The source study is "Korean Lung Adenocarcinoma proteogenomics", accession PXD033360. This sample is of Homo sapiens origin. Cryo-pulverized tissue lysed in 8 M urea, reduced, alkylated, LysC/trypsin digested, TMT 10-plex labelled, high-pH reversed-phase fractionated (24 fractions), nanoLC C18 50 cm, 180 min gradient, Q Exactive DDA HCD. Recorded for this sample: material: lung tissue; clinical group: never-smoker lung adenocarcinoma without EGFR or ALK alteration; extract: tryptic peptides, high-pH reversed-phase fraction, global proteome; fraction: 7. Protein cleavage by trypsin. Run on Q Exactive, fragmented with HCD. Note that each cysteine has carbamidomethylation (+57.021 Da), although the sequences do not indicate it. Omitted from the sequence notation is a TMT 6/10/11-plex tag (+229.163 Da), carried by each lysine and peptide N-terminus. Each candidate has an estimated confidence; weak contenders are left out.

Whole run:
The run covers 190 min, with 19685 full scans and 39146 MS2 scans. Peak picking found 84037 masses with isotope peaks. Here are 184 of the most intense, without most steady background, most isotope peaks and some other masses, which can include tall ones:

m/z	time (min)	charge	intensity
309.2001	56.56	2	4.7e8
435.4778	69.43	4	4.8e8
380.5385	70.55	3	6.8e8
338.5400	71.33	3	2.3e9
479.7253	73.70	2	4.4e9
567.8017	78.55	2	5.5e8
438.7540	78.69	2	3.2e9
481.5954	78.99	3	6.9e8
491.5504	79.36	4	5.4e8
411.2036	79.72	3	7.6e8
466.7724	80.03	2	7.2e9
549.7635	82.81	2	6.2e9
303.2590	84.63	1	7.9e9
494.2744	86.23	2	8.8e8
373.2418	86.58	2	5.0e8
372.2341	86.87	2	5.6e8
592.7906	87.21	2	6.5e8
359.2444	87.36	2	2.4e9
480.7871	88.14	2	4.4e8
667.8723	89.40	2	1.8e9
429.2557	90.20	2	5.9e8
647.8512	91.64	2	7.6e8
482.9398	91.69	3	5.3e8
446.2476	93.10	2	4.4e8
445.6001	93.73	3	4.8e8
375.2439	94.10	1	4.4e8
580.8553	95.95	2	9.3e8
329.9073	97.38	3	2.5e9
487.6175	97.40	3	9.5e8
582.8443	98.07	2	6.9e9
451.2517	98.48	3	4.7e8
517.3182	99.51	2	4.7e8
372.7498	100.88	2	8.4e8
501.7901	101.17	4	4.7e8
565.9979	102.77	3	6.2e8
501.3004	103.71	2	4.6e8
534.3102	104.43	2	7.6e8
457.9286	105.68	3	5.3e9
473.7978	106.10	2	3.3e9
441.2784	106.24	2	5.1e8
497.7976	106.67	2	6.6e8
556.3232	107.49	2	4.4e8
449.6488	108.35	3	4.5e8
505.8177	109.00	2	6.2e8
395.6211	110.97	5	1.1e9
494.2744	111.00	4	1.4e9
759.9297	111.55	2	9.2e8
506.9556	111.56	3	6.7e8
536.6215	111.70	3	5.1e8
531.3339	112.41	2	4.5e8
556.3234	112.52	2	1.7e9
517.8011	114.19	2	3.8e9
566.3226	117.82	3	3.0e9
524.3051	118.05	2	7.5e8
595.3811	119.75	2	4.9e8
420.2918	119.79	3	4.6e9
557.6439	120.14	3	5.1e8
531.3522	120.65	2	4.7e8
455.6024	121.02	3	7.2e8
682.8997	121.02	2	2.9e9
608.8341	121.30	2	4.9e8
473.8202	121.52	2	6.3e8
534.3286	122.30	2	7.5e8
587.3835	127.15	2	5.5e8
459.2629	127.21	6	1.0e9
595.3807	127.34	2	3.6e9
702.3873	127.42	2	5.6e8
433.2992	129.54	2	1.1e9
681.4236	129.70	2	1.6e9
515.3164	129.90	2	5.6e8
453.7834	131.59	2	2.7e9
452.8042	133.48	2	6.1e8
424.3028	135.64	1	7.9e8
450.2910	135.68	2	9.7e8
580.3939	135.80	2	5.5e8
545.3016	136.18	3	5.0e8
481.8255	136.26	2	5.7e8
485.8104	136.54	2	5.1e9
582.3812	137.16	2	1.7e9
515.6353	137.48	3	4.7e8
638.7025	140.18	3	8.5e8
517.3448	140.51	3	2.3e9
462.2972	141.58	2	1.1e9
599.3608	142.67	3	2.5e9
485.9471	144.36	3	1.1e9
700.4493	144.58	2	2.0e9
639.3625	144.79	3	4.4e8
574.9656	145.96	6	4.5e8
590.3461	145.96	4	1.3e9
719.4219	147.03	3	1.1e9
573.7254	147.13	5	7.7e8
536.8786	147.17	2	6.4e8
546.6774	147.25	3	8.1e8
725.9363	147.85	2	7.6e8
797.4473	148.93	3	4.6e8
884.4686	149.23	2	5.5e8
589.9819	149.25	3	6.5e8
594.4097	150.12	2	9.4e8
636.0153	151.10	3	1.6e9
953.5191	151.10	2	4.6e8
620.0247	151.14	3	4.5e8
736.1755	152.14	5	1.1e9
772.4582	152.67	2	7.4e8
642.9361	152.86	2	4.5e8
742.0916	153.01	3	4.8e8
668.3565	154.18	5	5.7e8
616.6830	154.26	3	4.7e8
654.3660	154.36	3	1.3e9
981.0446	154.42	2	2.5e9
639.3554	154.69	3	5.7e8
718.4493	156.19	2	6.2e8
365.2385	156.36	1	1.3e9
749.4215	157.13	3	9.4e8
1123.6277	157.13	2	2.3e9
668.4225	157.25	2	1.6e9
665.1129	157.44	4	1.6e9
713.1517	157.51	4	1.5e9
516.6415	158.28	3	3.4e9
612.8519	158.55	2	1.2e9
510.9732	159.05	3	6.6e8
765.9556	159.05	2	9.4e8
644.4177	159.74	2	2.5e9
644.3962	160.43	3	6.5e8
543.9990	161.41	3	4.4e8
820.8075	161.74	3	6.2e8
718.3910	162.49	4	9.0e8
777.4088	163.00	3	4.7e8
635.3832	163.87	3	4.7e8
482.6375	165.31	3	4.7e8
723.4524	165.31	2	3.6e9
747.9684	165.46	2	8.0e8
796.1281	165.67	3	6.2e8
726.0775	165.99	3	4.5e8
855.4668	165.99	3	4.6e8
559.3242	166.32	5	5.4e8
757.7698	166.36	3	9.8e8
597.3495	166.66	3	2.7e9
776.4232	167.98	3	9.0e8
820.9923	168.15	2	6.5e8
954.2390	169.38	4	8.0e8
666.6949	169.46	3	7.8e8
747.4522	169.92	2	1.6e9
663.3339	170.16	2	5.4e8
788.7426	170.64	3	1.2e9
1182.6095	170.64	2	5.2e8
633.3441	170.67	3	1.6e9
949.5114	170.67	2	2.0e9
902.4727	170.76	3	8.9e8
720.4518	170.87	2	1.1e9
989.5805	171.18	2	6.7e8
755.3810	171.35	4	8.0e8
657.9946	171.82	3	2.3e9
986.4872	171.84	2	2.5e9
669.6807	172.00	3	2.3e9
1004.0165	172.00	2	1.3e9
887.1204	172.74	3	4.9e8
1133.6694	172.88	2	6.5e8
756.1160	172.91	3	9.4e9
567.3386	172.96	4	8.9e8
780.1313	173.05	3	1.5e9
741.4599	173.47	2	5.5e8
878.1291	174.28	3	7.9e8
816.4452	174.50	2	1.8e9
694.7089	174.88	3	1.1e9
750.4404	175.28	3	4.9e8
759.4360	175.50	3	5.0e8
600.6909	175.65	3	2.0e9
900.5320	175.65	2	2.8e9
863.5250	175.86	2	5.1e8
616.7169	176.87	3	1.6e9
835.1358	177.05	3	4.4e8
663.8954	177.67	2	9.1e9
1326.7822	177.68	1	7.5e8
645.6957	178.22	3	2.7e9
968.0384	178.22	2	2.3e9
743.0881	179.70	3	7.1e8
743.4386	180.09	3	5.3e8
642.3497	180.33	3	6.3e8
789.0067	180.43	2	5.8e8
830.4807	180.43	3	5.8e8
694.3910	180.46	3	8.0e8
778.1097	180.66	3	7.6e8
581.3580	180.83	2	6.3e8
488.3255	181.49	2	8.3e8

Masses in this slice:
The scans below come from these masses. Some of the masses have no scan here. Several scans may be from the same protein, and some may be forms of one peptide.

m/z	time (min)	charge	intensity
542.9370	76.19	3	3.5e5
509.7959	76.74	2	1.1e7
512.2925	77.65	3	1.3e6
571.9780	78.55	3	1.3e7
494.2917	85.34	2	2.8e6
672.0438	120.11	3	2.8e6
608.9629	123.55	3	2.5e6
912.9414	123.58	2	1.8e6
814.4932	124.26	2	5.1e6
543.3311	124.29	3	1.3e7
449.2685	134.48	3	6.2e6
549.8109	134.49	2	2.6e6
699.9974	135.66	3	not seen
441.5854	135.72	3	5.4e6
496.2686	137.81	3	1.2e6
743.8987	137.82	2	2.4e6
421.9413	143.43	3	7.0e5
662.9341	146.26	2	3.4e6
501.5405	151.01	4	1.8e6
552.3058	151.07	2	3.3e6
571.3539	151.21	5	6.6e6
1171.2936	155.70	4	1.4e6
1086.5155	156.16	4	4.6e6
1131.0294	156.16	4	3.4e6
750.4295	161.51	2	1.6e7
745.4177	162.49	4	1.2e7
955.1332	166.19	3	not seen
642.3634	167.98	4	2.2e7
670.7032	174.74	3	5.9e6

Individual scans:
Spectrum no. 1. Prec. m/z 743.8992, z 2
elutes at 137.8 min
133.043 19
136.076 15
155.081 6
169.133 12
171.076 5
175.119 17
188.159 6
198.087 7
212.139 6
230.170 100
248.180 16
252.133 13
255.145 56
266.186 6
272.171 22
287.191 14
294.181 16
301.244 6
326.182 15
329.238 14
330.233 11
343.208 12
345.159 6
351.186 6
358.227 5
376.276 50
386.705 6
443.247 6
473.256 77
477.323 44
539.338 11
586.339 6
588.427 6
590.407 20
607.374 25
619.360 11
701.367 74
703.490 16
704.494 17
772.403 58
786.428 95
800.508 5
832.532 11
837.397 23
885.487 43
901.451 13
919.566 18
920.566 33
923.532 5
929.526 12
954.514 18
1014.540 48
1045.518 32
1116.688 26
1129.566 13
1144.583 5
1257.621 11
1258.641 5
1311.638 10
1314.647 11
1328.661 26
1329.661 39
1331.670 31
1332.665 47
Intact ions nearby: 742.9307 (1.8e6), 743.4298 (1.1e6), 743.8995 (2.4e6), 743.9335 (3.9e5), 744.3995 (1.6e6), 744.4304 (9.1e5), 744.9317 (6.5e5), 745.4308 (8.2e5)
Peak annotations: 175.12 (y1), 272.17 (y2), 343.21 (y3), 786.43 (y7), 901.45 (y8), 1014.54 (y9), 1129.57 (y10), 287.19 (b1), 358.23 (b2), 473.26 (b3), 586.34 (b4), 701.37 (b5), 772.40 (b6), 885.49 (b7), 1045.52 (b8), 1144.58 (b9), 255.15 (y2-NH3), 326.18 (y3-NH3), 330.23 (a2), 345.16 (int(ALC)), 133.04 (immonium C(cam)), 230.17 (intact tag)
Best match: GADIDALCVAPR, 99%

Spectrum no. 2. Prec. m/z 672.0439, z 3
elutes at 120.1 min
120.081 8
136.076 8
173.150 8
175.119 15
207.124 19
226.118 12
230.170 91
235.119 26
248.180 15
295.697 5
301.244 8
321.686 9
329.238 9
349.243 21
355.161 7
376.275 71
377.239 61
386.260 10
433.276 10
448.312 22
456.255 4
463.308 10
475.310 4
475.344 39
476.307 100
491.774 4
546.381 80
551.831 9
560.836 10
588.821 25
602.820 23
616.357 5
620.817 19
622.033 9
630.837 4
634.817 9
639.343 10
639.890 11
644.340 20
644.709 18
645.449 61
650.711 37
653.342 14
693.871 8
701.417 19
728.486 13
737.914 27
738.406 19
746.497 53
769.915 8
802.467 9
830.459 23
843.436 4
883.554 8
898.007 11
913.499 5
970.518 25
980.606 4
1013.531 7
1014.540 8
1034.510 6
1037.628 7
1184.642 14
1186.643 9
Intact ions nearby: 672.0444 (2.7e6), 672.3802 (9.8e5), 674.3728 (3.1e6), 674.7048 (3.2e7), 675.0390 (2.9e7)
Peak annotations: 376.28 (y1), 475.34 (y2), 546.38 (y3), 645.45 (y4), 746.50 (y5), 883.55 (y6), 980.61 (y7), 1037.63 (y8), 769.92 (y12++), 377.24 (b1), 476.31 (b2), 701.42 (b4), 830.46 (b5), 1034.51 (b7), 634.82 (b9++), 728.49 (y5-H2O), 433.28 (y6-H2O++), 737.91 (y12-CH4SO++), 913.50 (b6-CH4SO), 970.52 (b7-CH4SO), 349.24 (a1), 448.31 (a2), 802.47 (a5), 650.71 (prec-CH4SO+++), 207.12 (int(PH-CO)), 226.12 (int(PQ)), 235.12 (int(PH)), 355.16 (int(PQE)), 120.08 (immonium F), 230.17 (intact tag)
Best match: FVPQEM[Oxidation]GPHTVAVK, 99%

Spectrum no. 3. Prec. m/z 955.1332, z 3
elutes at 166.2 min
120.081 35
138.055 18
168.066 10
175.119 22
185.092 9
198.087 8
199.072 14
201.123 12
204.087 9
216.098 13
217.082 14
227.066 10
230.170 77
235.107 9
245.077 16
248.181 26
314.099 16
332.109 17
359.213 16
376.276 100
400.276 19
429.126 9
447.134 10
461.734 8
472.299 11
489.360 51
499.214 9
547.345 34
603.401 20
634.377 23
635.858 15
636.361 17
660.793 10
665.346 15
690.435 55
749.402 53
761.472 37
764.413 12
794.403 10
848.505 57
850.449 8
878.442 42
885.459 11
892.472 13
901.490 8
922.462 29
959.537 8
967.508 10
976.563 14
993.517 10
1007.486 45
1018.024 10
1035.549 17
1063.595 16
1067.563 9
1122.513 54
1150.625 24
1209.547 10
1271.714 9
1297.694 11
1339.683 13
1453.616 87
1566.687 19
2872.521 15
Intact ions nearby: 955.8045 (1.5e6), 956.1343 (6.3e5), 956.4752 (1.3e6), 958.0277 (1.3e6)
Peak annotations: 376.28 (y1), 489.36 (y2), 603.40 (y3), 690.44 (y4), 761.47 (y5), 848.51 (y6), 976.56 (y7), 1063.60 (y8), 1150.63 (y9), 1297.69 (y10), 400.28 (b2), 547.35 (b3), 634.38 (b4), 749.40 (b5), 878.44 (b6), 1007.49 (b7), 1122.51 (b8), 1209.55 (b9), 1453.62 (b11), 1566.69 (b12), 959.54 (y7-NH3), 850.45 (a6), 198.09 (int(SQ-H2O)), 199.07 (int(SE-H2O)), 216.10 (int(SQ)), 217.08 (int(SE)), 227.07 (int(DE-H2O)), 235.11 (int(FS)), 245.08 (int(DE)), 314.10 (int(SDE-H2O)), 332.11 (int(SDE)), 447.13 (int(DSED)), 120.08 (immonium F), 230.17 (intact tag)
Best match: GLFSDEEDSEDLFSSQSASNLK, 99%

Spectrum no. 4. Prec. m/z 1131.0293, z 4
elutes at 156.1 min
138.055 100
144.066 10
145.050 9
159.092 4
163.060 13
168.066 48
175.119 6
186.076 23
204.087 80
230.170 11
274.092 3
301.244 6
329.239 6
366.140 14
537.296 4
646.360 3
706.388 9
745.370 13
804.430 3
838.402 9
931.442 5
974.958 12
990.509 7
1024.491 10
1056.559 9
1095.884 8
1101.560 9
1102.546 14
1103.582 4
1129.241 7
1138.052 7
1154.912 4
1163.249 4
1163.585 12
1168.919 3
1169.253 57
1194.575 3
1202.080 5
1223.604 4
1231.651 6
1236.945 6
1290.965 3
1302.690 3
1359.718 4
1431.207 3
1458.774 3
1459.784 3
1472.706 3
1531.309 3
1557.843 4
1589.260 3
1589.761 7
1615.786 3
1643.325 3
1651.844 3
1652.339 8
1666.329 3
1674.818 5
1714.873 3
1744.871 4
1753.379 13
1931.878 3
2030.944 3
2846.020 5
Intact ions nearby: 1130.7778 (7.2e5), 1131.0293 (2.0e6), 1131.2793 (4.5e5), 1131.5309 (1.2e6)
Peak annotations: 175.12 (y1), 706.39 (y6), 537.30 (y9++), 745.37 (y13++), 838.40 (y15++), 931.44 (y16++), 974.96 (y17++), 1024.49 (y18++), 1102.55 (y20++), 1138.05 (y21++), 1202.08 (y22++), 329.24 (b1), 1056.56 (y9-NH3), 1472.71 (y13-NH3), 1931.88 (y17-NH3), 2030.94 (y18-NH3), 301.24 (a1), 138.06 (HexNAc fragment), 144.07 (HexNAc fragment), 168.07 (HexNAc-2H2O), 186.08 (HexNAc-H2O), 204.09 (HexNAc), 366.14 (HexHexNAc), 1101.56 (Y0+++), 1169.25 (Y1+++), 1236.95 (Y2+++), 1290.97 (Y3+++), 1651.84 (Y0++), 1753.38 (Y1++), 159.09 (immonium W), 230.17 (intact tag), 1652.34 (Y0++ isotope)
Best match: VN[Glycan:HexNAc2Hex5]GTWLQAGVVSWGEGCAQPNRPGIYTR selected as M+2, 90%

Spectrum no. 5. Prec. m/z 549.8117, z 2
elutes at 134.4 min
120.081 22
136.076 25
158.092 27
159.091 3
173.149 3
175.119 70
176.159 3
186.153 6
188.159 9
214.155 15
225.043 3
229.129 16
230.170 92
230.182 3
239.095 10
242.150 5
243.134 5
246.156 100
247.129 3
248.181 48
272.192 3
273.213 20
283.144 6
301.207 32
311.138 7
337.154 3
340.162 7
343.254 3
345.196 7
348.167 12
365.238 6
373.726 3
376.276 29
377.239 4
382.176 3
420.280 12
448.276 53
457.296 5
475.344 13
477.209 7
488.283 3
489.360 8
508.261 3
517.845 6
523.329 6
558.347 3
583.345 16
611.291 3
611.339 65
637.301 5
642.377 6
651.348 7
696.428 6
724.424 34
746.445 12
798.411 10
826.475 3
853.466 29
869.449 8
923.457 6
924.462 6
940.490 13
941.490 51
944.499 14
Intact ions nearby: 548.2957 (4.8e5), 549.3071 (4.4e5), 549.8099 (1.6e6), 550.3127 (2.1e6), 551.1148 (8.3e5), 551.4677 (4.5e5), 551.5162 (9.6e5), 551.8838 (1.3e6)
Peak annotations: 175.12 (y1), 246.16 (y2), 488.28 (y4), 651.35 (y5), 798.41 (y6), 301.21 (b1), 448.28 (b2), 611.34 (b3), 724.42 (b4), 853.47 (b5), 158.09 (y1-NH3), 229.13 (y2-NH3), 273.21 (a1), 420.28 (a2), 583.35 (a3), 696.43 (a4), 243.13 (int(LE)), 283.14 (int(FY-CO)), 311.14 (int(FY)), 120.08 (immonium F), 136.08 (immonium Y), 230.17 (intact tag)
Best match: AFYLEAR, 99%

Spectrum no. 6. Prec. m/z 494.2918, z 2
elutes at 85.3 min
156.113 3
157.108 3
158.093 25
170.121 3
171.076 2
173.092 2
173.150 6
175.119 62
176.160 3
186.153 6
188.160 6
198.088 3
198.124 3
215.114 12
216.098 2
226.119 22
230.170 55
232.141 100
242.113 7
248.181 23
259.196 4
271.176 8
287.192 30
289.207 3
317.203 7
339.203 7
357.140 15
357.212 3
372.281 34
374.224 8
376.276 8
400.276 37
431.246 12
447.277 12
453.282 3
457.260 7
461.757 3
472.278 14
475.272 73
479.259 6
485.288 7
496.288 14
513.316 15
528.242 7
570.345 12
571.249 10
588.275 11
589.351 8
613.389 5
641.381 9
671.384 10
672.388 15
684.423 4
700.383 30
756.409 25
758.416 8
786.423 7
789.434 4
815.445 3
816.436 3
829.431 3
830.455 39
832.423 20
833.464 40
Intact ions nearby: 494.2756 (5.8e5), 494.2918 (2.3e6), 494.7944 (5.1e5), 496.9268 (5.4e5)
Peak annotations: 175.12 (y1), 513.32 (y4), 671.38 (y6), 317.20 (b1), 374.22 (b2), 475.27 (b3), 700.38 (b5), 157.11 (y1-H2O), 158.09 (y1-NH3), 271.18 (y2-NH3), 496.29 (y4-NH3), 457.26 (b3-H2O), 289.21 (a1), 447.28 (a3), 672.39 (a5), 485.29 (prec-H2O++), 339.20 (int(PQL)), 230.17 (intact tag)
Best match: SGTPQLR, 65%

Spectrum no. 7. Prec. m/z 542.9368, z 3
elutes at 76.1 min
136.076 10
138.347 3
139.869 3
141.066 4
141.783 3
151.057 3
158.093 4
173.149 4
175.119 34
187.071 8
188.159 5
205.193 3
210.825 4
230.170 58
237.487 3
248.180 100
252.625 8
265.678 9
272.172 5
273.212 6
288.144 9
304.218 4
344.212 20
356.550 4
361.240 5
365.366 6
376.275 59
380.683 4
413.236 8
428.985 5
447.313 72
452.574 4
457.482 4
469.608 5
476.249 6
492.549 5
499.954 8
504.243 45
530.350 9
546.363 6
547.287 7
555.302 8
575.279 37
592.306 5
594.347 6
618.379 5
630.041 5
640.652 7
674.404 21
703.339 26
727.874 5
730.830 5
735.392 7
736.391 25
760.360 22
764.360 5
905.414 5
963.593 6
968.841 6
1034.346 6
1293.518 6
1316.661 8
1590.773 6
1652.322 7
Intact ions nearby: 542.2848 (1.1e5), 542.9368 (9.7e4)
Peak annotations: 376.28 (y1), 447.31 (y2), 594.35 (y3), 344.21 (b1), 504.24 (b2), 575.28 (b3), 703.34 (b4), 760.36 (b5), 530.35 (y3-CH4SO), 674.40 (y5-CH4SO), 476.25 (a2), 547.29 (a3), 230.17 (intact tag)
Best match: NCAQGEGSM[Oxidation]AK, 99%

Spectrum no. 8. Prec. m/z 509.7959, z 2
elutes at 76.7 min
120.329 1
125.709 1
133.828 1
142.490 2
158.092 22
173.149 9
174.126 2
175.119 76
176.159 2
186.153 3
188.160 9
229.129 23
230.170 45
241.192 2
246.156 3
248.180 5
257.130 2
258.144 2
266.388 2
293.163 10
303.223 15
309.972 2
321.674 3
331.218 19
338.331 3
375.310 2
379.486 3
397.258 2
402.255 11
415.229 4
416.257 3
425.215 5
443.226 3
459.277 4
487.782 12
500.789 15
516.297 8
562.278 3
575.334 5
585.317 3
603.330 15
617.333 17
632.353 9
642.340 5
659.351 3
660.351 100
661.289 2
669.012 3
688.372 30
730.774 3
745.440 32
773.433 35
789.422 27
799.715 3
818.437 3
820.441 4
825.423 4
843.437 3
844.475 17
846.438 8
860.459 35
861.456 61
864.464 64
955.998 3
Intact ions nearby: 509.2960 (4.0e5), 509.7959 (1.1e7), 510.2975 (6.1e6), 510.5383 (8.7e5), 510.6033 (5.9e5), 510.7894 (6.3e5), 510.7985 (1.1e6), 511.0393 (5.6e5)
Peak annotations: 175.12 (y1), 246.16 (y2), 416.26 (y4), 617.33 (y7), 688.37 (y8), 331.22 (b1), 402.26 (b2), 459.28 (b3), 516.30 (b4), 603.33 (b5), 660.35 (b6), 773.43 (b7), 844.48 (b8), 158.09 (y1-NH3), 229.13 (y2-NH3), 585.32 (b5-H2O), 642.34 (b6-H2O), 303.22 (a1), 575.33 (a5), 632.35 (a6), 745.44 (a7), 500.79 (prec-H2O++), 258.14 (int(SGL)), 230.17 (intact tag)
Best match: TAGGSGLAR, 99%

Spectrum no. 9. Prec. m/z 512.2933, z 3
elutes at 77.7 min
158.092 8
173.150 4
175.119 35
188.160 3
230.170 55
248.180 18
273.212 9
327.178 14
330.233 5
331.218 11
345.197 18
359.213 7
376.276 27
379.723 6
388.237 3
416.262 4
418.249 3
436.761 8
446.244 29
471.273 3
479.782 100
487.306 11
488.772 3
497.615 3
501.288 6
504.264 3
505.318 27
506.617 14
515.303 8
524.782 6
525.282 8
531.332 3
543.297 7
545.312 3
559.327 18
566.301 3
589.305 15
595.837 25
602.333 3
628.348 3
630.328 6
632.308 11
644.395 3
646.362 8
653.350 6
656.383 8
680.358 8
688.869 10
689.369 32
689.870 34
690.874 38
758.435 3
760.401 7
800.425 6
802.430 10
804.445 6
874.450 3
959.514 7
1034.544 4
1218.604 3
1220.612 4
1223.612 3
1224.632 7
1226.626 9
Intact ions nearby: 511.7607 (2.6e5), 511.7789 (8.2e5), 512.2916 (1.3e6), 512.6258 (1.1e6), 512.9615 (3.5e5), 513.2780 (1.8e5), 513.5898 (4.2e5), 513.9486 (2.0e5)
Peak annotations: 376.28 (y1), 505.32 (y2), 331.22 (y3++), 388.24 (y4++), 488.77 (y6++), 545.31 (y7++), 595.84 (y8++), 345.20 (b1), 446.24 (b2), 559.33 (b3), 646.36 (b4), 760.40 (b5), 874.45 (b6), 487.31 (y2-H2O), 644.40 (y3-NH3), 758.44 (y4-NH3), 379.72 (y4-NH3++), 959.51 (y6-NH3), 628.35 (b4-H2O), 418.25 (a2), 531.33 (a3), 506.62 (prec-NH3+++), 230.17 (intact tag)
Best match: DTISNNREK, 99%

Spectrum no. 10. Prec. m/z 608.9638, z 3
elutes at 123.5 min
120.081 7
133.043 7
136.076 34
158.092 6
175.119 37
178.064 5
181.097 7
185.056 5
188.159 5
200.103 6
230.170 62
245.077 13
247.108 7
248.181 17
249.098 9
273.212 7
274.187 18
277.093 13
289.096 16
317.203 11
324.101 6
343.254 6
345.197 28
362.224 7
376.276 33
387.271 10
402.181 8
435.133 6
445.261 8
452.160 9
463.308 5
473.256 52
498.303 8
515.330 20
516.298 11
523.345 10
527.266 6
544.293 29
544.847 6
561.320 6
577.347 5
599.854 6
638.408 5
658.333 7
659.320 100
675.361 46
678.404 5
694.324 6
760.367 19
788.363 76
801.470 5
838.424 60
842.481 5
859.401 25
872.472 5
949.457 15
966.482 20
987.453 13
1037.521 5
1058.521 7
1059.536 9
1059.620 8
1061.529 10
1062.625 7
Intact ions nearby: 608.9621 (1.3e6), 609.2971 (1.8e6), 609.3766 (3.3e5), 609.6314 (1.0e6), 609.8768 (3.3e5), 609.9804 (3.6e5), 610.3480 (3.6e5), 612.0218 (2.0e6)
Peak annotations: 175.12 (y1), 274.19 (y2), 387.27 (y3), 515.33 (y4), 675.36 (y5), 838.42 (y6), 966.48 (y7), 1037.52 (y8), 345.20 (b1), 473.26 (b2), 544.29 (b3), 659.32 (b4), 788.36 (b5), 859.40 (b6), 987.45 (b7), 158.09 (y1-NH3), 498.30 (y4-NH3), 658.33 (y5-NH3), 949.46 (y7-NH3), 527.27 (b3-NH3), 317.20 (a1), 445.26 (a2), 516.30 (a3), 760.37 (a5), 200.10 (int(QA)), 245.08 (int(DE)), 289.10 (int(CQ)), 324.10 (int(YC)), 402.18 (int(CQL)), 452.16 (int(QYC)), 133.04 (immonium C(cam)), 136.08 (immonium Y), 230.17 (intact tag)
Best match: DQADEAQYCQLVR, 99%

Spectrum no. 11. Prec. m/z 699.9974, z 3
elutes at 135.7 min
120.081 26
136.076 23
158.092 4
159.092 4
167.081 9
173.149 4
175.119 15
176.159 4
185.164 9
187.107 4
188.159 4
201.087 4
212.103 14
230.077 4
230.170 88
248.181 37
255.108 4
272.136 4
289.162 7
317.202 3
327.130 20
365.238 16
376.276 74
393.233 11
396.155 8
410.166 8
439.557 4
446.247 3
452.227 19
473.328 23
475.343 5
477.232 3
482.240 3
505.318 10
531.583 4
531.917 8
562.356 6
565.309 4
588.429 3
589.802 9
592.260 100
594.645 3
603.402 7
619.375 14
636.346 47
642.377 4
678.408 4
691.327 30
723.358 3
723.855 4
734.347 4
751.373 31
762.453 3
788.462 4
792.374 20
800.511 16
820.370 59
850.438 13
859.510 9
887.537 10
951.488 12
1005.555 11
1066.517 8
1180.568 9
Peak annotations: 175.12 (y1), 289.16 (y2), 452.23 (y3), 565.31 (y4), 636.35 (y5), 751.37 (y6), 850.44 (y7), 951.49 (y8), 1066.52 (y9), 1180.57 (y10), 317.20 (b1), 477.23 (b2), 592.26 (b3), 691.33 (b4), 820.37 (b5), 158.09 (y1-NH3), 272.14 (y2-NH3), 734.35 (y6-NH3), 792.37 (a5), 212.10 (int(PN)), 230.08 (int(ND)), 327.13 (int(PND)), 136.08 (immonium Y), 230.17 (intact tag)
Best match: SCDVEPNDTVDALYNR selected as M+1, 99%

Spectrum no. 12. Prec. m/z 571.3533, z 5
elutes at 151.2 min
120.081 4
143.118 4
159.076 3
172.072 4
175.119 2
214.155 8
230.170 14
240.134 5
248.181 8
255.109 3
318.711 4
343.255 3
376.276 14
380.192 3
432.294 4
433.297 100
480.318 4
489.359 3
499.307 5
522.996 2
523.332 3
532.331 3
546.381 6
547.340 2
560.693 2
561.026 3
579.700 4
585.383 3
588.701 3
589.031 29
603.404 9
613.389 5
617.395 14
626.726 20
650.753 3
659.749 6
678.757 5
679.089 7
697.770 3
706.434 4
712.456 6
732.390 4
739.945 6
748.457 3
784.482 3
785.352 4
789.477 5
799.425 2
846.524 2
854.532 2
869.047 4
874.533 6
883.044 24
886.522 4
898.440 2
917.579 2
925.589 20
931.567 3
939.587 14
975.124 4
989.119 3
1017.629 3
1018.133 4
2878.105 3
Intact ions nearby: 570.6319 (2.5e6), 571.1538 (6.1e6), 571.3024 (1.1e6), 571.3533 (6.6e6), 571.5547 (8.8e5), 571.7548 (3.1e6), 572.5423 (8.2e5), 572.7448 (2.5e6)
Peak annotations: 376.28 (y1), 433.30 (y2), 546.38 (y3), 603.40 (y4), 343.26 (b1), 480.32 (b2), 318.71 (b3++), 748.46 (b11++), 499.31 (b11+++), 532.33 (b12+++), 854.53 (b13++), 883.04 (b14++), 589.03 (b14+++), 939.59 (b15++), 626.73 (b15+++), 989.12 (b16++), 659.75 (b16+++), 1017.63 (b17++), 678.76 (b17+++), 739.95 (b11-NH3++), 789.48 (b12-NH3++), 874.53 (b14-NH3++), 159.08 (int(GT)), 172.07 (int(NG)), 230.17 (intact tag), 679.09 (b17+++ isotope), 1018.13 (b17++ isotope)
Best match: LHRLPIPRPGEVLGLVGTNGIGK selected as M+1, 80% or LHRLPIPRPGEVLGLVGTN[Deamidated]GIGK, 20%

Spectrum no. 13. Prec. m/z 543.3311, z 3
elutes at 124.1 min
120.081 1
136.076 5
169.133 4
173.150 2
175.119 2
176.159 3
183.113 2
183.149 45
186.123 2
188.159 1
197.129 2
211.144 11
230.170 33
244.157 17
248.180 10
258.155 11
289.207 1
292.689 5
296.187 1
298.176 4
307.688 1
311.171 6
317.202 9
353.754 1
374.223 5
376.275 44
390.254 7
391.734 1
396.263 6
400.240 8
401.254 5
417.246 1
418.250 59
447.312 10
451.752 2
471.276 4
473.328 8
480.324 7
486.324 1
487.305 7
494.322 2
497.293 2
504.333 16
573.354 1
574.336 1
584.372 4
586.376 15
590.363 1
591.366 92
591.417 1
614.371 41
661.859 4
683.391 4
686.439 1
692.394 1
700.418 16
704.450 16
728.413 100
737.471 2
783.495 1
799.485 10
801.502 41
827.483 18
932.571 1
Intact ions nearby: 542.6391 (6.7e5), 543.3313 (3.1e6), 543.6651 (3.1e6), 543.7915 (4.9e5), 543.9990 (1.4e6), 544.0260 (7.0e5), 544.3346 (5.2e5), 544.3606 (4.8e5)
Peak annotations: 376.28 (y1), 504.33 (y2), 591.37 (y3), 296.19 (y3++), 704.45 (y4), 801.50 (y5), 401.25 (y5++), 317.20 (b1), 418.25 (b2), 614.37 (b4), 728.41 (b5), 827.48 (b6), 486.32 (y2-H2O), 244.16 (y2-NH3++), 573.35 (y3-H2O), 574.34 (y3-NH3), 686.44 (y4-H2O), 783.50 (y5-H2O), 400.24 (b2-H2O), 497.29 (b3-H2O), 289.21 (a1), 390.25 (a2), 487.31 (a3), 586.38 (a4), 700.42 (a5), 799.49 (a6), 169.13 (int(PV-CO)), 183.15 (int(PI-CO)), 197.13 (int(PV)), 211.14 (int(PI)), 298.18 (int(TPV)), 311.17 (int(PVN)), 230.17 (intact tag)
Best match: STPVNVPISQK, 99%

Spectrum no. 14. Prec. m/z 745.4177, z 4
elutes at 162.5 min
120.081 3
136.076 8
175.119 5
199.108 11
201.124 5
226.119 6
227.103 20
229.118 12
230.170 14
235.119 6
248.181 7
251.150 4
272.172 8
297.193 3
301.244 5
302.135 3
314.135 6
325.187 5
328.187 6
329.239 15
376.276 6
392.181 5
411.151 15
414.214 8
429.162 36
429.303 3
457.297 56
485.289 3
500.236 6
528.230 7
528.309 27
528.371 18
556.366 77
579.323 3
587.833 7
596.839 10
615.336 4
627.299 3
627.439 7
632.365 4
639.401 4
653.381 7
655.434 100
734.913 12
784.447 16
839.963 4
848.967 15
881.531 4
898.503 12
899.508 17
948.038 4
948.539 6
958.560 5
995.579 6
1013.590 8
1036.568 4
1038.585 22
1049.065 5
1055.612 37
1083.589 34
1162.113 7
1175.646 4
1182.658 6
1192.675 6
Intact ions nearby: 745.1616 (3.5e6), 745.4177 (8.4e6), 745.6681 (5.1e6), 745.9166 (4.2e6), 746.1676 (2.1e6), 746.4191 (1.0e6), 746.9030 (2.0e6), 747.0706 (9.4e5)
Peak annotations: no ion series assigned
Best match: none found

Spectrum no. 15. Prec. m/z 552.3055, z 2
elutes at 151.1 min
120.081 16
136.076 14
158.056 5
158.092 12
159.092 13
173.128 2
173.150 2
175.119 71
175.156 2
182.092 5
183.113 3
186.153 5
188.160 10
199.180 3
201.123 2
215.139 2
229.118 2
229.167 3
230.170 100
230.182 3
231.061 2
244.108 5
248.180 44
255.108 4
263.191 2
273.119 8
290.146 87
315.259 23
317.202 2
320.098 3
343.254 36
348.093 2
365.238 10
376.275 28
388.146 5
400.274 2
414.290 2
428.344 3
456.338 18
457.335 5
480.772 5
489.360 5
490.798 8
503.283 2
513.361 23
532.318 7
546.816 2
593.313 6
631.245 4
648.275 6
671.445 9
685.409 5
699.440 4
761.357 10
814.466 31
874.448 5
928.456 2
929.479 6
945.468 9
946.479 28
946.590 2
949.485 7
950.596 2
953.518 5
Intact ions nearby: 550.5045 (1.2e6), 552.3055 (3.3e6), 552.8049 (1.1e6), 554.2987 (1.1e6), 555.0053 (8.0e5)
Peak annotations: 175.12 (y1), 290.15 (y2), 648.28 (y5), 761.36 (y6), 343.25 (b1), 456.34 (b2), 513.36 (b3), 699.44 (b4), 814.47 (b5), 158.09 (y1-NH3), 273.12 (y2-NH3), 388.15 (y3-NH3), 631.25 (y5-NH3), 315.26 (a1), 428.34 (a2), 671.45 (a4), 231.06 (int(DD)), 244.11 (int(GW)), 159.09 (immonium W), 230.17 (intact tag)
Best match: LLGWDDR, 99%

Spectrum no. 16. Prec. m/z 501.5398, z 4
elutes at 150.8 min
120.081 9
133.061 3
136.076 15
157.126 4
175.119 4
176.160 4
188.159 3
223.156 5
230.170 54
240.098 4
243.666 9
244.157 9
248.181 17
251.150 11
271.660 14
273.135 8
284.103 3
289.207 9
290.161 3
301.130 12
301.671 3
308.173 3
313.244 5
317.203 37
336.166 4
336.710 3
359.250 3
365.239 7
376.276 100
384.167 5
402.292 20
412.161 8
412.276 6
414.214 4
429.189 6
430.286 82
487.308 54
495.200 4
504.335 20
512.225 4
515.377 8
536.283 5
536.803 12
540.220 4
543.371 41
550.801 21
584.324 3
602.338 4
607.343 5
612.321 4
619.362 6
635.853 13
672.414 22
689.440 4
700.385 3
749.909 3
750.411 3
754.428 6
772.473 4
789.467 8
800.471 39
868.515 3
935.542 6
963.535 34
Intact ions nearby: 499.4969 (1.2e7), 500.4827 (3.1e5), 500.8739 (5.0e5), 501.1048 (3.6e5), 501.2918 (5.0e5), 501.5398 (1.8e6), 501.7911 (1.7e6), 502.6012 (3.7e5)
Peak annotations: 376.28 (y1), 504.34 (y2), 619.36 (y3), 789.47 (y5), 317.20 (b1), 430.29 (b2), 543.37 (b3), 672.41 (b4), 800.47 (b5), 963.54 (b6), 550.80 (b7++), 607.34 (b8++), 635.85 (b9++), 749.91 (b11++), 359.25 (y1-NH3), 487.31 (y2-NH3), 244.16 (y2-NH3++), 602.34 (y3-NH3), 301.67 (y3-NH3++), 412.28 (b2-H2O), 289.21 (a1), 402.29 (a2), 515.38 (a3), 772.47 (a5), 935.54 (a6), 223.16 (int(HL-CO)), 251.15 (int(HL)), 273.14 (int(YH-CO)), 301.13 (int(YH)), 308.17 (int(HLG)), 414.21 (int(YHL)), 429.19 (int(QYH)), 136.08 (immonium Y), 230.17 (intact tag), 750.41 (b11++ isotope)
Best match: SLLEQYHLGLDQK selected as M+1, 99%

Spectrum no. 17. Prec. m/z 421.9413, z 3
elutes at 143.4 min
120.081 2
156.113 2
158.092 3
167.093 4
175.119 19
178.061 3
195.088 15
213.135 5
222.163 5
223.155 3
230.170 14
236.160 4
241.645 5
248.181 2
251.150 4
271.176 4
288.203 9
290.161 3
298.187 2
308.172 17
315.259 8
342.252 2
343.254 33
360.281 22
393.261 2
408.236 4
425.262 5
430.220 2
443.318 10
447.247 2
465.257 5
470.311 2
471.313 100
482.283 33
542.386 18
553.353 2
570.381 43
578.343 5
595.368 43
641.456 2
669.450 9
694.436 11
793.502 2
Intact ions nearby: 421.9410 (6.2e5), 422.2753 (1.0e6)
Peak annotations: 175.12 (y1), 288.20 (y2), 425.26 (y3), 213.14 (y3++), 482.28 (y4), 241.65 (y4++), 595.37 (y5), 298.19 (y5++), 694.44 (y6), 793.50 (y7), 343.25 (b1), 471.31 (b2), 570.38 (b3), 669.45 (b4), 158.09 (y1-NH3), 271.18 (y2-NH3), 408.24 (y3-NH3), 465.26 (y4-NH3), 578.34 (y5-NH3), 553.35 (b3-NH3), 315.26 (a1), 443.32 (a2), 542.39 (a3), 641.46 (a4), 167.09 (int(GH-CO)), 195.09 (int(GH)), 223.16 (int(HL-CO)), 251.15 (int(HL)), 308.17 (int(LGH)), 230.17 (intact tag)
Best match: LQVVLGHLR, 99%

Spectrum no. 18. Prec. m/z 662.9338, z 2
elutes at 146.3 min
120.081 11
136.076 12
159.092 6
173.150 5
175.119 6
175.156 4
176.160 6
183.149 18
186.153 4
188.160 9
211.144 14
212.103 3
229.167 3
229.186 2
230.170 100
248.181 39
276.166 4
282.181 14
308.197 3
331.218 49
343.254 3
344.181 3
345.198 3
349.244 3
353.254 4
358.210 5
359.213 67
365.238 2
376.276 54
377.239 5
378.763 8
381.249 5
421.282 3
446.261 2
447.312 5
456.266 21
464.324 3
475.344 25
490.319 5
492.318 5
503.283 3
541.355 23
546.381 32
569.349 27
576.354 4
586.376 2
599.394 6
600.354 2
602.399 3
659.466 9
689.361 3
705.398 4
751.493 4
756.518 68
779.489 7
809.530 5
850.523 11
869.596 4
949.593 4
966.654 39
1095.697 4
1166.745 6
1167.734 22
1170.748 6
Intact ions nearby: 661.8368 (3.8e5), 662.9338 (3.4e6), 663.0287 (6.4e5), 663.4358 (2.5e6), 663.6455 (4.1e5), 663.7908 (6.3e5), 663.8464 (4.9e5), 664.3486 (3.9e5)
Peak annotations: 376.28 (y1), 475.34 (y2), 546.38 (y3), 659.47 (y4), 756.52 (y5), 378.76 (y5++), 869.60 (y6), 966.65 (y7), 359.21 (b1), 456.27 (b2), 569.35 (b3), 779.49 (b5), 850.52 (b6), 949.59 (b7), 331.22 (a1), 541.36 (a3), 751.49 (a5), 183.15 (int(PL-CO)), 211.14 (int(PL)), 282.18 (int(PLA)), 308.20 (int(PLP)), 381.25 (int(PLAV)), 421.28 (int(PLPL)), 492.32 (int(PLPLA)), 230.17 (intact tag)
Best match: EPLPLAVK, 99%

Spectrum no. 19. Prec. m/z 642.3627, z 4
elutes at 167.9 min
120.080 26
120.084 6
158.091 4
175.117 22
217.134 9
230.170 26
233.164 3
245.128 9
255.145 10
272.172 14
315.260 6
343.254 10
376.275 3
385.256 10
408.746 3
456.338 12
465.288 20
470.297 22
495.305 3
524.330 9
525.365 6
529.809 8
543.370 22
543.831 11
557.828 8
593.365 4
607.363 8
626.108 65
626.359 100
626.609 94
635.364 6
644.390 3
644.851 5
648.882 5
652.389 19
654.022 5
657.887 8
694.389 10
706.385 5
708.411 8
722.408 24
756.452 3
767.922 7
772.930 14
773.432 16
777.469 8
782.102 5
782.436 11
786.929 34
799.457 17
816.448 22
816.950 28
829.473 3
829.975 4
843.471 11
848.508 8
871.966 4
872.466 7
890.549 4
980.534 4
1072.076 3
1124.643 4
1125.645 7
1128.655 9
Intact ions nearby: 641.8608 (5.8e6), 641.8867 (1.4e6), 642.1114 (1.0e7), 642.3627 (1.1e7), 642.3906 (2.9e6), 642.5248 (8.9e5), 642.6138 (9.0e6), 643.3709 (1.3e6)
Peak annotations: 175.12 (y1), 272.17 (y2), 385.26 (y3), 408.75 (y6++), 465.29 (y7++), 529.81 (y8++), 644.85 (y10++), 694.39 (y11++), 767.92 (y12++), 816.45 (y13++), 343.25 (b1), 456.34 (b2), 543.37 (b3), 158.09 (y1-NH3), 255.15 (y2-NH3), 524.33 (y4-NH3), 652.39 (y5-NH3), 799.46 (y6-NH3), 525.37 (b3-H2O), 315.26 (a1), 626.11 (prec-CH4SO++++), 495.31 (int(QRLP)), 120.08 (immonium F), 230.17 (intact tag), 626.36 (prec-CH4SO++++ isotope), 626.61 (prec-CH4SO++++ 2nd isotope), 816.95 (y13++ isotope)
Best match: LLSPFM[Oxidation]PFVTEELFQRLPR selected as M+1, 80% or LLSP[Oxidation]FMPFVTEELFQRLPR selected as M+1, 10%

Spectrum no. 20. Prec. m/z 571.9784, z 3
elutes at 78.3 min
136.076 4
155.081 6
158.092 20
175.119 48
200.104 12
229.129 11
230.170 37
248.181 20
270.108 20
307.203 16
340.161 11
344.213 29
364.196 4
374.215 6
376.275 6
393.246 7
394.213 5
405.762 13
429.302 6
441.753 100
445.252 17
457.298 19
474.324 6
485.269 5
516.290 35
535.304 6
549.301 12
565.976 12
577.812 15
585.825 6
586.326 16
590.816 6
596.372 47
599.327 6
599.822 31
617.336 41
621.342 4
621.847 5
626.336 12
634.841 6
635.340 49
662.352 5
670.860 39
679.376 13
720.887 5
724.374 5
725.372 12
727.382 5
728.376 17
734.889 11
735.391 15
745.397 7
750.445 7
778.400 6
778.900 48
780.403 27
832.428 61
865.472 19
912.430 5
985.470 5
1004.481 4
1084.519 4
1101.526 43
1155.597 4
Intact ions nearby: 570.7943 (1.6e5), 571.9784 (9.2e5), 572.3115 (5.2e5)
Peak annotations: 175.12 (y1), 374.22 (y3), 445.25 (y4), 516.29 (y5), 617.34 (y6), 745.40 (y7), 832.43 (y8), 1004.48 (y10), 1101.53 (y11), 344.21 (b1), 457.30 (b2), 307.20 (b3++), 441.75 (b6++), 485.27 (b7++), 549.30 (b8++), 599.82 (b9++), 635.34 (b10++), 670.86 (b11++), 734.89 (b12++), 158.09 (y1-NH3), 229.13 (y2-NH3), 599.33 (y6-H2O), 727.38 (y7-H2O), 728.38 (y7-NH3), 364.20 (y7-H2O++), 596.37 (b3-NH3), 750.45 (b5-NH3), 865.47 (b6-NH3), 590.82 (b9-H2O++), 626.34 (b10-H2O++), 662.35 (b11-NH3++), 429.30 (a2), 565.98 (prec-H2O+++), 155.08 (int(PG)), 200.10 (int(AQ)), 270.11 (int(PGD)), 230.17 (intact tag), 735.39 (b12++ isotope)
Best match: NLRPGDSQTAAQAR, 99%

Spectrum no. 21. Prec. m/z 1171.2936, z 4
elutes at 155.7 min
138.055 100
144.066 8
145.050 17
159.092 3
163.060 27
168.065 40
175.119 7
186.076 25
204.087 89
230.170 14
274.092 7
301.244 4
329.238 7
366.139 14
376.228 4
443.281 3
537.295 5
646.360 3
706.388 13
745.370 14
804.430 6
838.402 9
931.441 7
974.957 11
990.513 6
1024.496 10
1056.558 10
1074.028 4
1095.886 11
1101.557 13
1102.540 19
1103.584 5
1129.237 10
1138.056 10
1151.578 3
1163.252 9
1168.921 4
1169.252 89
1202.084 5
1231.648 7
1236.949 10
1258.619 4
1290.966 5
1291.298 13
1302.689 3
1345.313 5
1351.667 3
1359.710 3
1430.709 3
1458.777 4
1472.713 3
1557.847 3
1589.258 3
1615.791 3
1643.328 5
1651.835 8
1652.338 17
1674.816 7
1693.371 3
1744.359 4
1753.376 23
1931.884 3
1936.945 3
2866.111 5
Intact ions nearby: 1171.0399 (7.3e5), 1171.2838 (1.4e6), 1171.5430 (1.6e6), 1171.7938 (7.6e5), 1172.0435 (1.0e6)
Peak annotations: 175.12 (y1), 706.39 (y6), 537.30 (y9++), 745.37 (y13++), 838.40 (y15++), 931.44 (y16++), 974.96 (y17++), 1024.50 (y18++), 1074.03 (y19++), 1102.54 (y20++), 1138.06 (y21++), 1202.08 (y22++), 1258.62 (y23++), 1351.67 (y24++), 1430.71 (y26++), 329.24 (b1), 443.28 (b2), 1056.56 (y9-NH3), 1472.71 (y13-NH3), 1931.88 (y17-NH3), 301.24 (a1), 138.06 (HexNAc fragment), 144.07 (HexNAc fragment), 168.07 (HexNAc-2H2O), 186.08 (HexNAc-H2O), 204.09 (HexNAc), 366.14 (HexHexNAc), 1101.56 (Y0+++), 1169.25 (Y1+++), 1236.95 (Y2+++), 1290.97 (Y3+++), 1651.84 (Y0++), 1753.38 (Y1++), 159.09 (immonium W), 230.17 (intact tag), 1291.30 (Y3+++ isotope), 1652.34 (Y0++ isotope)
Best match: VN[Glycan:HexNAc2Hex6]GTWLQAGVVSWGEGCAQPNRPGIYTR selected as M+1, 90%

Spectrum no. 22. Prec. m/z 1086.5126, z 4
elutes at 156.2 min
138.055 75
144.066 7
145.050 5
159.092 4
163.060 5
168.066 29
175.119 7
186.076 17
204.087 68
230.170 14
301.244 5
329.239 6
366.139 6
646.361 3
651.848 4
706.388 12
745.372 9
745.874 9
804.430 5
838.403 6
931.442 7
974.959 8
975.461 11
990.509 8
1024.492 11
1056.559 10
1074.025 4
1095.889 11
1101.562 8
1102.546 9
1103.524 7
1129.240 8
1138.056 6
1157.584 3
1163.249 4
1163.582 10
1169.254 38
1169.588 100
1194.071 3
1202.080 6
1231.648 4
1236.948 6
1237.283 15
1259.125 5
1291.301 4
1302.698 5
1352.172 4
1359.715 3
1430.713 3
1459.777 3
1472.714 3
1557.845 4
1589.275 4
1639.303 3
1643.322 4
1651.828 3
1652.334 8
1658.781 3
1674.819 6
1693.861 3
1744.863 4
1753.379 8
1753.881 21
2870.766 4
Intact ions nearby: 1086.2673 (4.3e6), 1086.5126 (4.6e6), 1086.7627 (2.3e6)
Peak annotations: 175.12 (y1), 706.39 (y6), 745.37 (y13++), 838.40 (y15++), 931.44 (y16++), 974.96 (y17++), 1024.49 (y18++), 1074.03 (y19++), 1102.55 (y20++), 1138.06 (y21++), 1202.08 (y22++), 1430.71 (y26++), 329.24 (b1), 1056.56 (y9-NH3), 1472.71 (y13-NH3), 1658.78 (y15-NH3), 301.24 (a1), 138.06 (HexNAc fragment), 144.07 (HexNAc fragment), 168.07 (HexNAc-2H2O), 186.08 (HexNAc-H2O), 204.09 (HexNAc), 366.14 (HexHexNAc), 1101.56 (Y0+++), 1169.25 (Y1+++), 1236.95 (Y2+++), 1651.83 (Y0++), 1753.38 (Y1++), 159.09 (immonium W), 230.17 (intact tag), 745.87 (y13++ isotope), 975.46 (y17++ isotope), 1169.59 (Y1+++ isotope), 1237.28 (Y2+++ isotope), 1652.33 (Y0++ isotope), 1753.88 (Y1++ isotope)
Best match: VN[Glycan:HexNAc2Hex3Fuc1]GTWLQAGVVSWGEGCAQPNRPGIYTR selected as M+2, 90%

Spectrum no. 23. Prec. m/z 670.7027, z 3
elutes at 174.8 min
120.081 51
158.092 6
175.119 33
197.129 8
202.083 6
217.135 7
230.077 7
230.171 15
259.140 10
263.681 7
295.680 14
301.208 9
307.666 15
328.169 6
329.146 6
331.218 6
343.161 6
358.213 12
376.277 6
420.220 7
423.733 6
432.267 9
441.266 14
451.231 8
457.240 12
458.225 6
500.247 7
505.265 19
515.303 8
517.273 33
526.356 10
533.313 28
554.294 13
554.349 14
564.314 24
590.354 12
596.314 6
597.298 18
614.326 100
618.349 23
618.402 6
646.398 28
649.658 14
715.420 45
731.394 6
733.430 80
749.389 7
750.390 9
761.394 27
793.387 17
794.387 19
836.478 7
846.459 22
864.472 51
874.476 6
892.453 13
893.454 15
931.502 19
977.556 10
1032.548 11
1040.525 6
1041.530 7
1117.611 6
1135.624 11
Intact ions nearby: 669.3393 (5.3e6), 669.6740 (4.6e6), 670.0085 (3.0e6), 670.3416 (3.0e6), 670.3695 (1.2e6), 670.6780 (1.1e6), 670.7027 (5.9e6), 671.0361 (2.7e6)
Peak annotations: 175.12 (y1), 420.22 (y4), 517.27 (y5), 259.14 (y5++), 614.33 (y6), 307.67 (y6++), 761.39 (y7), 874.48 (y8), 931.50 (y9), 1032.55 (y10), 331.22 (b1), 432.27 (b2), 533.31 (b3), 646.40 (b4), 733.43 (b5), 864.47 (b6), 977.56 (b7), 1135.62 (b9), 158.09 (y1-NH3), 500.25 (y5-NH3), 596.31 (y6-H2O), 597.30 (y6-NH3), 564.31 (y11-H2O++), 515.30 (b3-H2O), 715.42 (b5-H2O), 846.46 (b6-H2O), 1117.61 (b9-H2O), 618.40 (a4), 836.48 (a6), 343.16 (int(PTSG)), 358.21 (int(LFP)), 120.08 (immonium F), 230.17 (intact tag)
Best match: TTTLSMLTGLFPPTSGR selected as M+1, 99%

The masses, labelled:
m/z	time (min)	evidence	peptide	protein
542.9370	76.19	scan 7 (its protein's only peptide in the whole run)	NCAQGEGSM[Oxidation]AK	UBE2O (rests on one peptide)
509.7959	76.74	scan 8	TAGGSGLAR	TRIP12
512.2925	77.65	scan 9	DTISNNREK	TRIP12
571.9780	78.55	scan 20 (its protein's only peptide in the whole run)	NLRPGDSQTAAQAR	IRGQ (rests on one peptide)
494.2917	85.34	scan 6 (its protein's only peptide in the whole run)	SGTPQLR (uncertain)	LGALS8, if the peptide is right (rests on one peptide)
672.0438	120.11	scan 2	FVPQEM[Oxidation]GPHTVAVK	FLNC
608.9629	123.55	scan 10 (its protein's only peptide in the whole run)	DQADEAQYCQLVR	BCKDK (rests on one peptide)
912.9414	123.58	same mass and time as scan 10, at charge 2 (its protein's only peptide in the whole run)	DQADEAQYCQLVR	BCKDK (rests on one peptide)
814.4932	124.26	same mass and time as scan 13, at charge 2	STPVNVPISQK	PDCD6IP
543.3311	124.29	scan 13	STPVNVPISQK	PDCD6IP
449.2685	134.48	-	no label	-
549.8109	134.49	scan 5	AFYLEAR	THEM6
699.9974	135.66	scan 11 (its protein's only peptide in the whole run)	SCDVEPNDTVDALYNR selected as M+1	ALDH1L2 (rests on one peptide)
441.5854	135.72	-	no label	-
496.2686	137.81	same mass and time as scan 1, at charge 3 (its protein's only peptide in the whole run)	GADIDALCVAPR	PAPOLA (or a close relative) (rests on one peptide)
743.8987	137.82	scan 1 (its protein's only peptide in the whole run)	GADIDALCVAPR	PAPOLA (or a close relative) (rests on one peptide)
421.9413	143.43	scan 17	LQVVLGHLR	ACAA1
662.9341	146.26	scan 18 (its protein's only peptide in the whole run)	EPLPLAVK	ABCA3 (rests on one peptide)
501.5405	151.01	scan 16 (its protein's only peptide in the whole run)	SLLEQYHLGLDQK selected as M+1	GUSB (rests on one peptide)
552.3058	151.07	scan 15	LLGWDDR	THEM6
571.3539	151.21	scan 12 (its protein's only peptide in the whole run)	LHRLPIPRPGEVLGLVGTNGIGK selected as M+1 (uncertain)	ABCE1 (rests on one peptide)
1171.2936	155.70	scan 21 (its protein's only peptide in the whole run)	VN[Glycan:HexNAc2Hex6]GTWLQAGVVSWGEGCAQPNRPGIYTR selected as M+1	TPSB2 (or a close relative) (rests on one peptide)
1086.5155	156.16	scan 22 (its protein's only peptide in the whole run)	VN[Glycan:HexNAc2Hex3Fuc1]GTWLQAGVVSWGEGCAQPNRPGIYTR selected as M+2	TPSB2 (or a close relative) (rests on one peptide)
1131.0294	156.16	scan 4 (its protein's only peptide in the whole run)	VN[Glycan:HexNAc2Hex5]GTWLQAGVVSWGEGCAQPNRPGIYTR selected as M+2	TPSB2 (or a close relative) (rests on one peptide)
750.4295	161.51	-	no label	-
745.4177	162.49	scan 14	no label	-
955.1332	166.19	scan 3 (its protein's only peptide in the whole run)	GLFSDEEDSEDLFSSQSASNLK	WASHC2C (rests on one peptide)
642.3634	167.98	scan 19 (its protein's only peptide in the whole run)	LLSPFM[Oxidation]PFVTEELFQRLPR selected as M+1 (site uncertain)	VARS1 (rests on one peptide)
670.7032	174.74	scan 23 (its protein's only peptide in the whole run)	TTTLSMLTGLFPPTSGR selected as M+1	ABCA3 (rests on one peptide)

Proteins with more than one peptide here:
- Scans 5 and 15: 2 peptides of Protein THEM6 (THEM6, Q8WUY1). These scans cover residues 123-136 of its 208 residues.
- Scans 8 and 9: 2 peptides of E3 ubiquitin-protein ligase TRIP12 (TRIP12, Q14669). These scans cover residues 1067-1075 and 1080-1088 of its 1992 residues.
- Scans 18 and 23: 2 peptides of Phospholipid-transporting ATPase ABCA3 (ABCA3, Q99758). These scans cover residues 144-151 and 573-589 of its 1704 residues.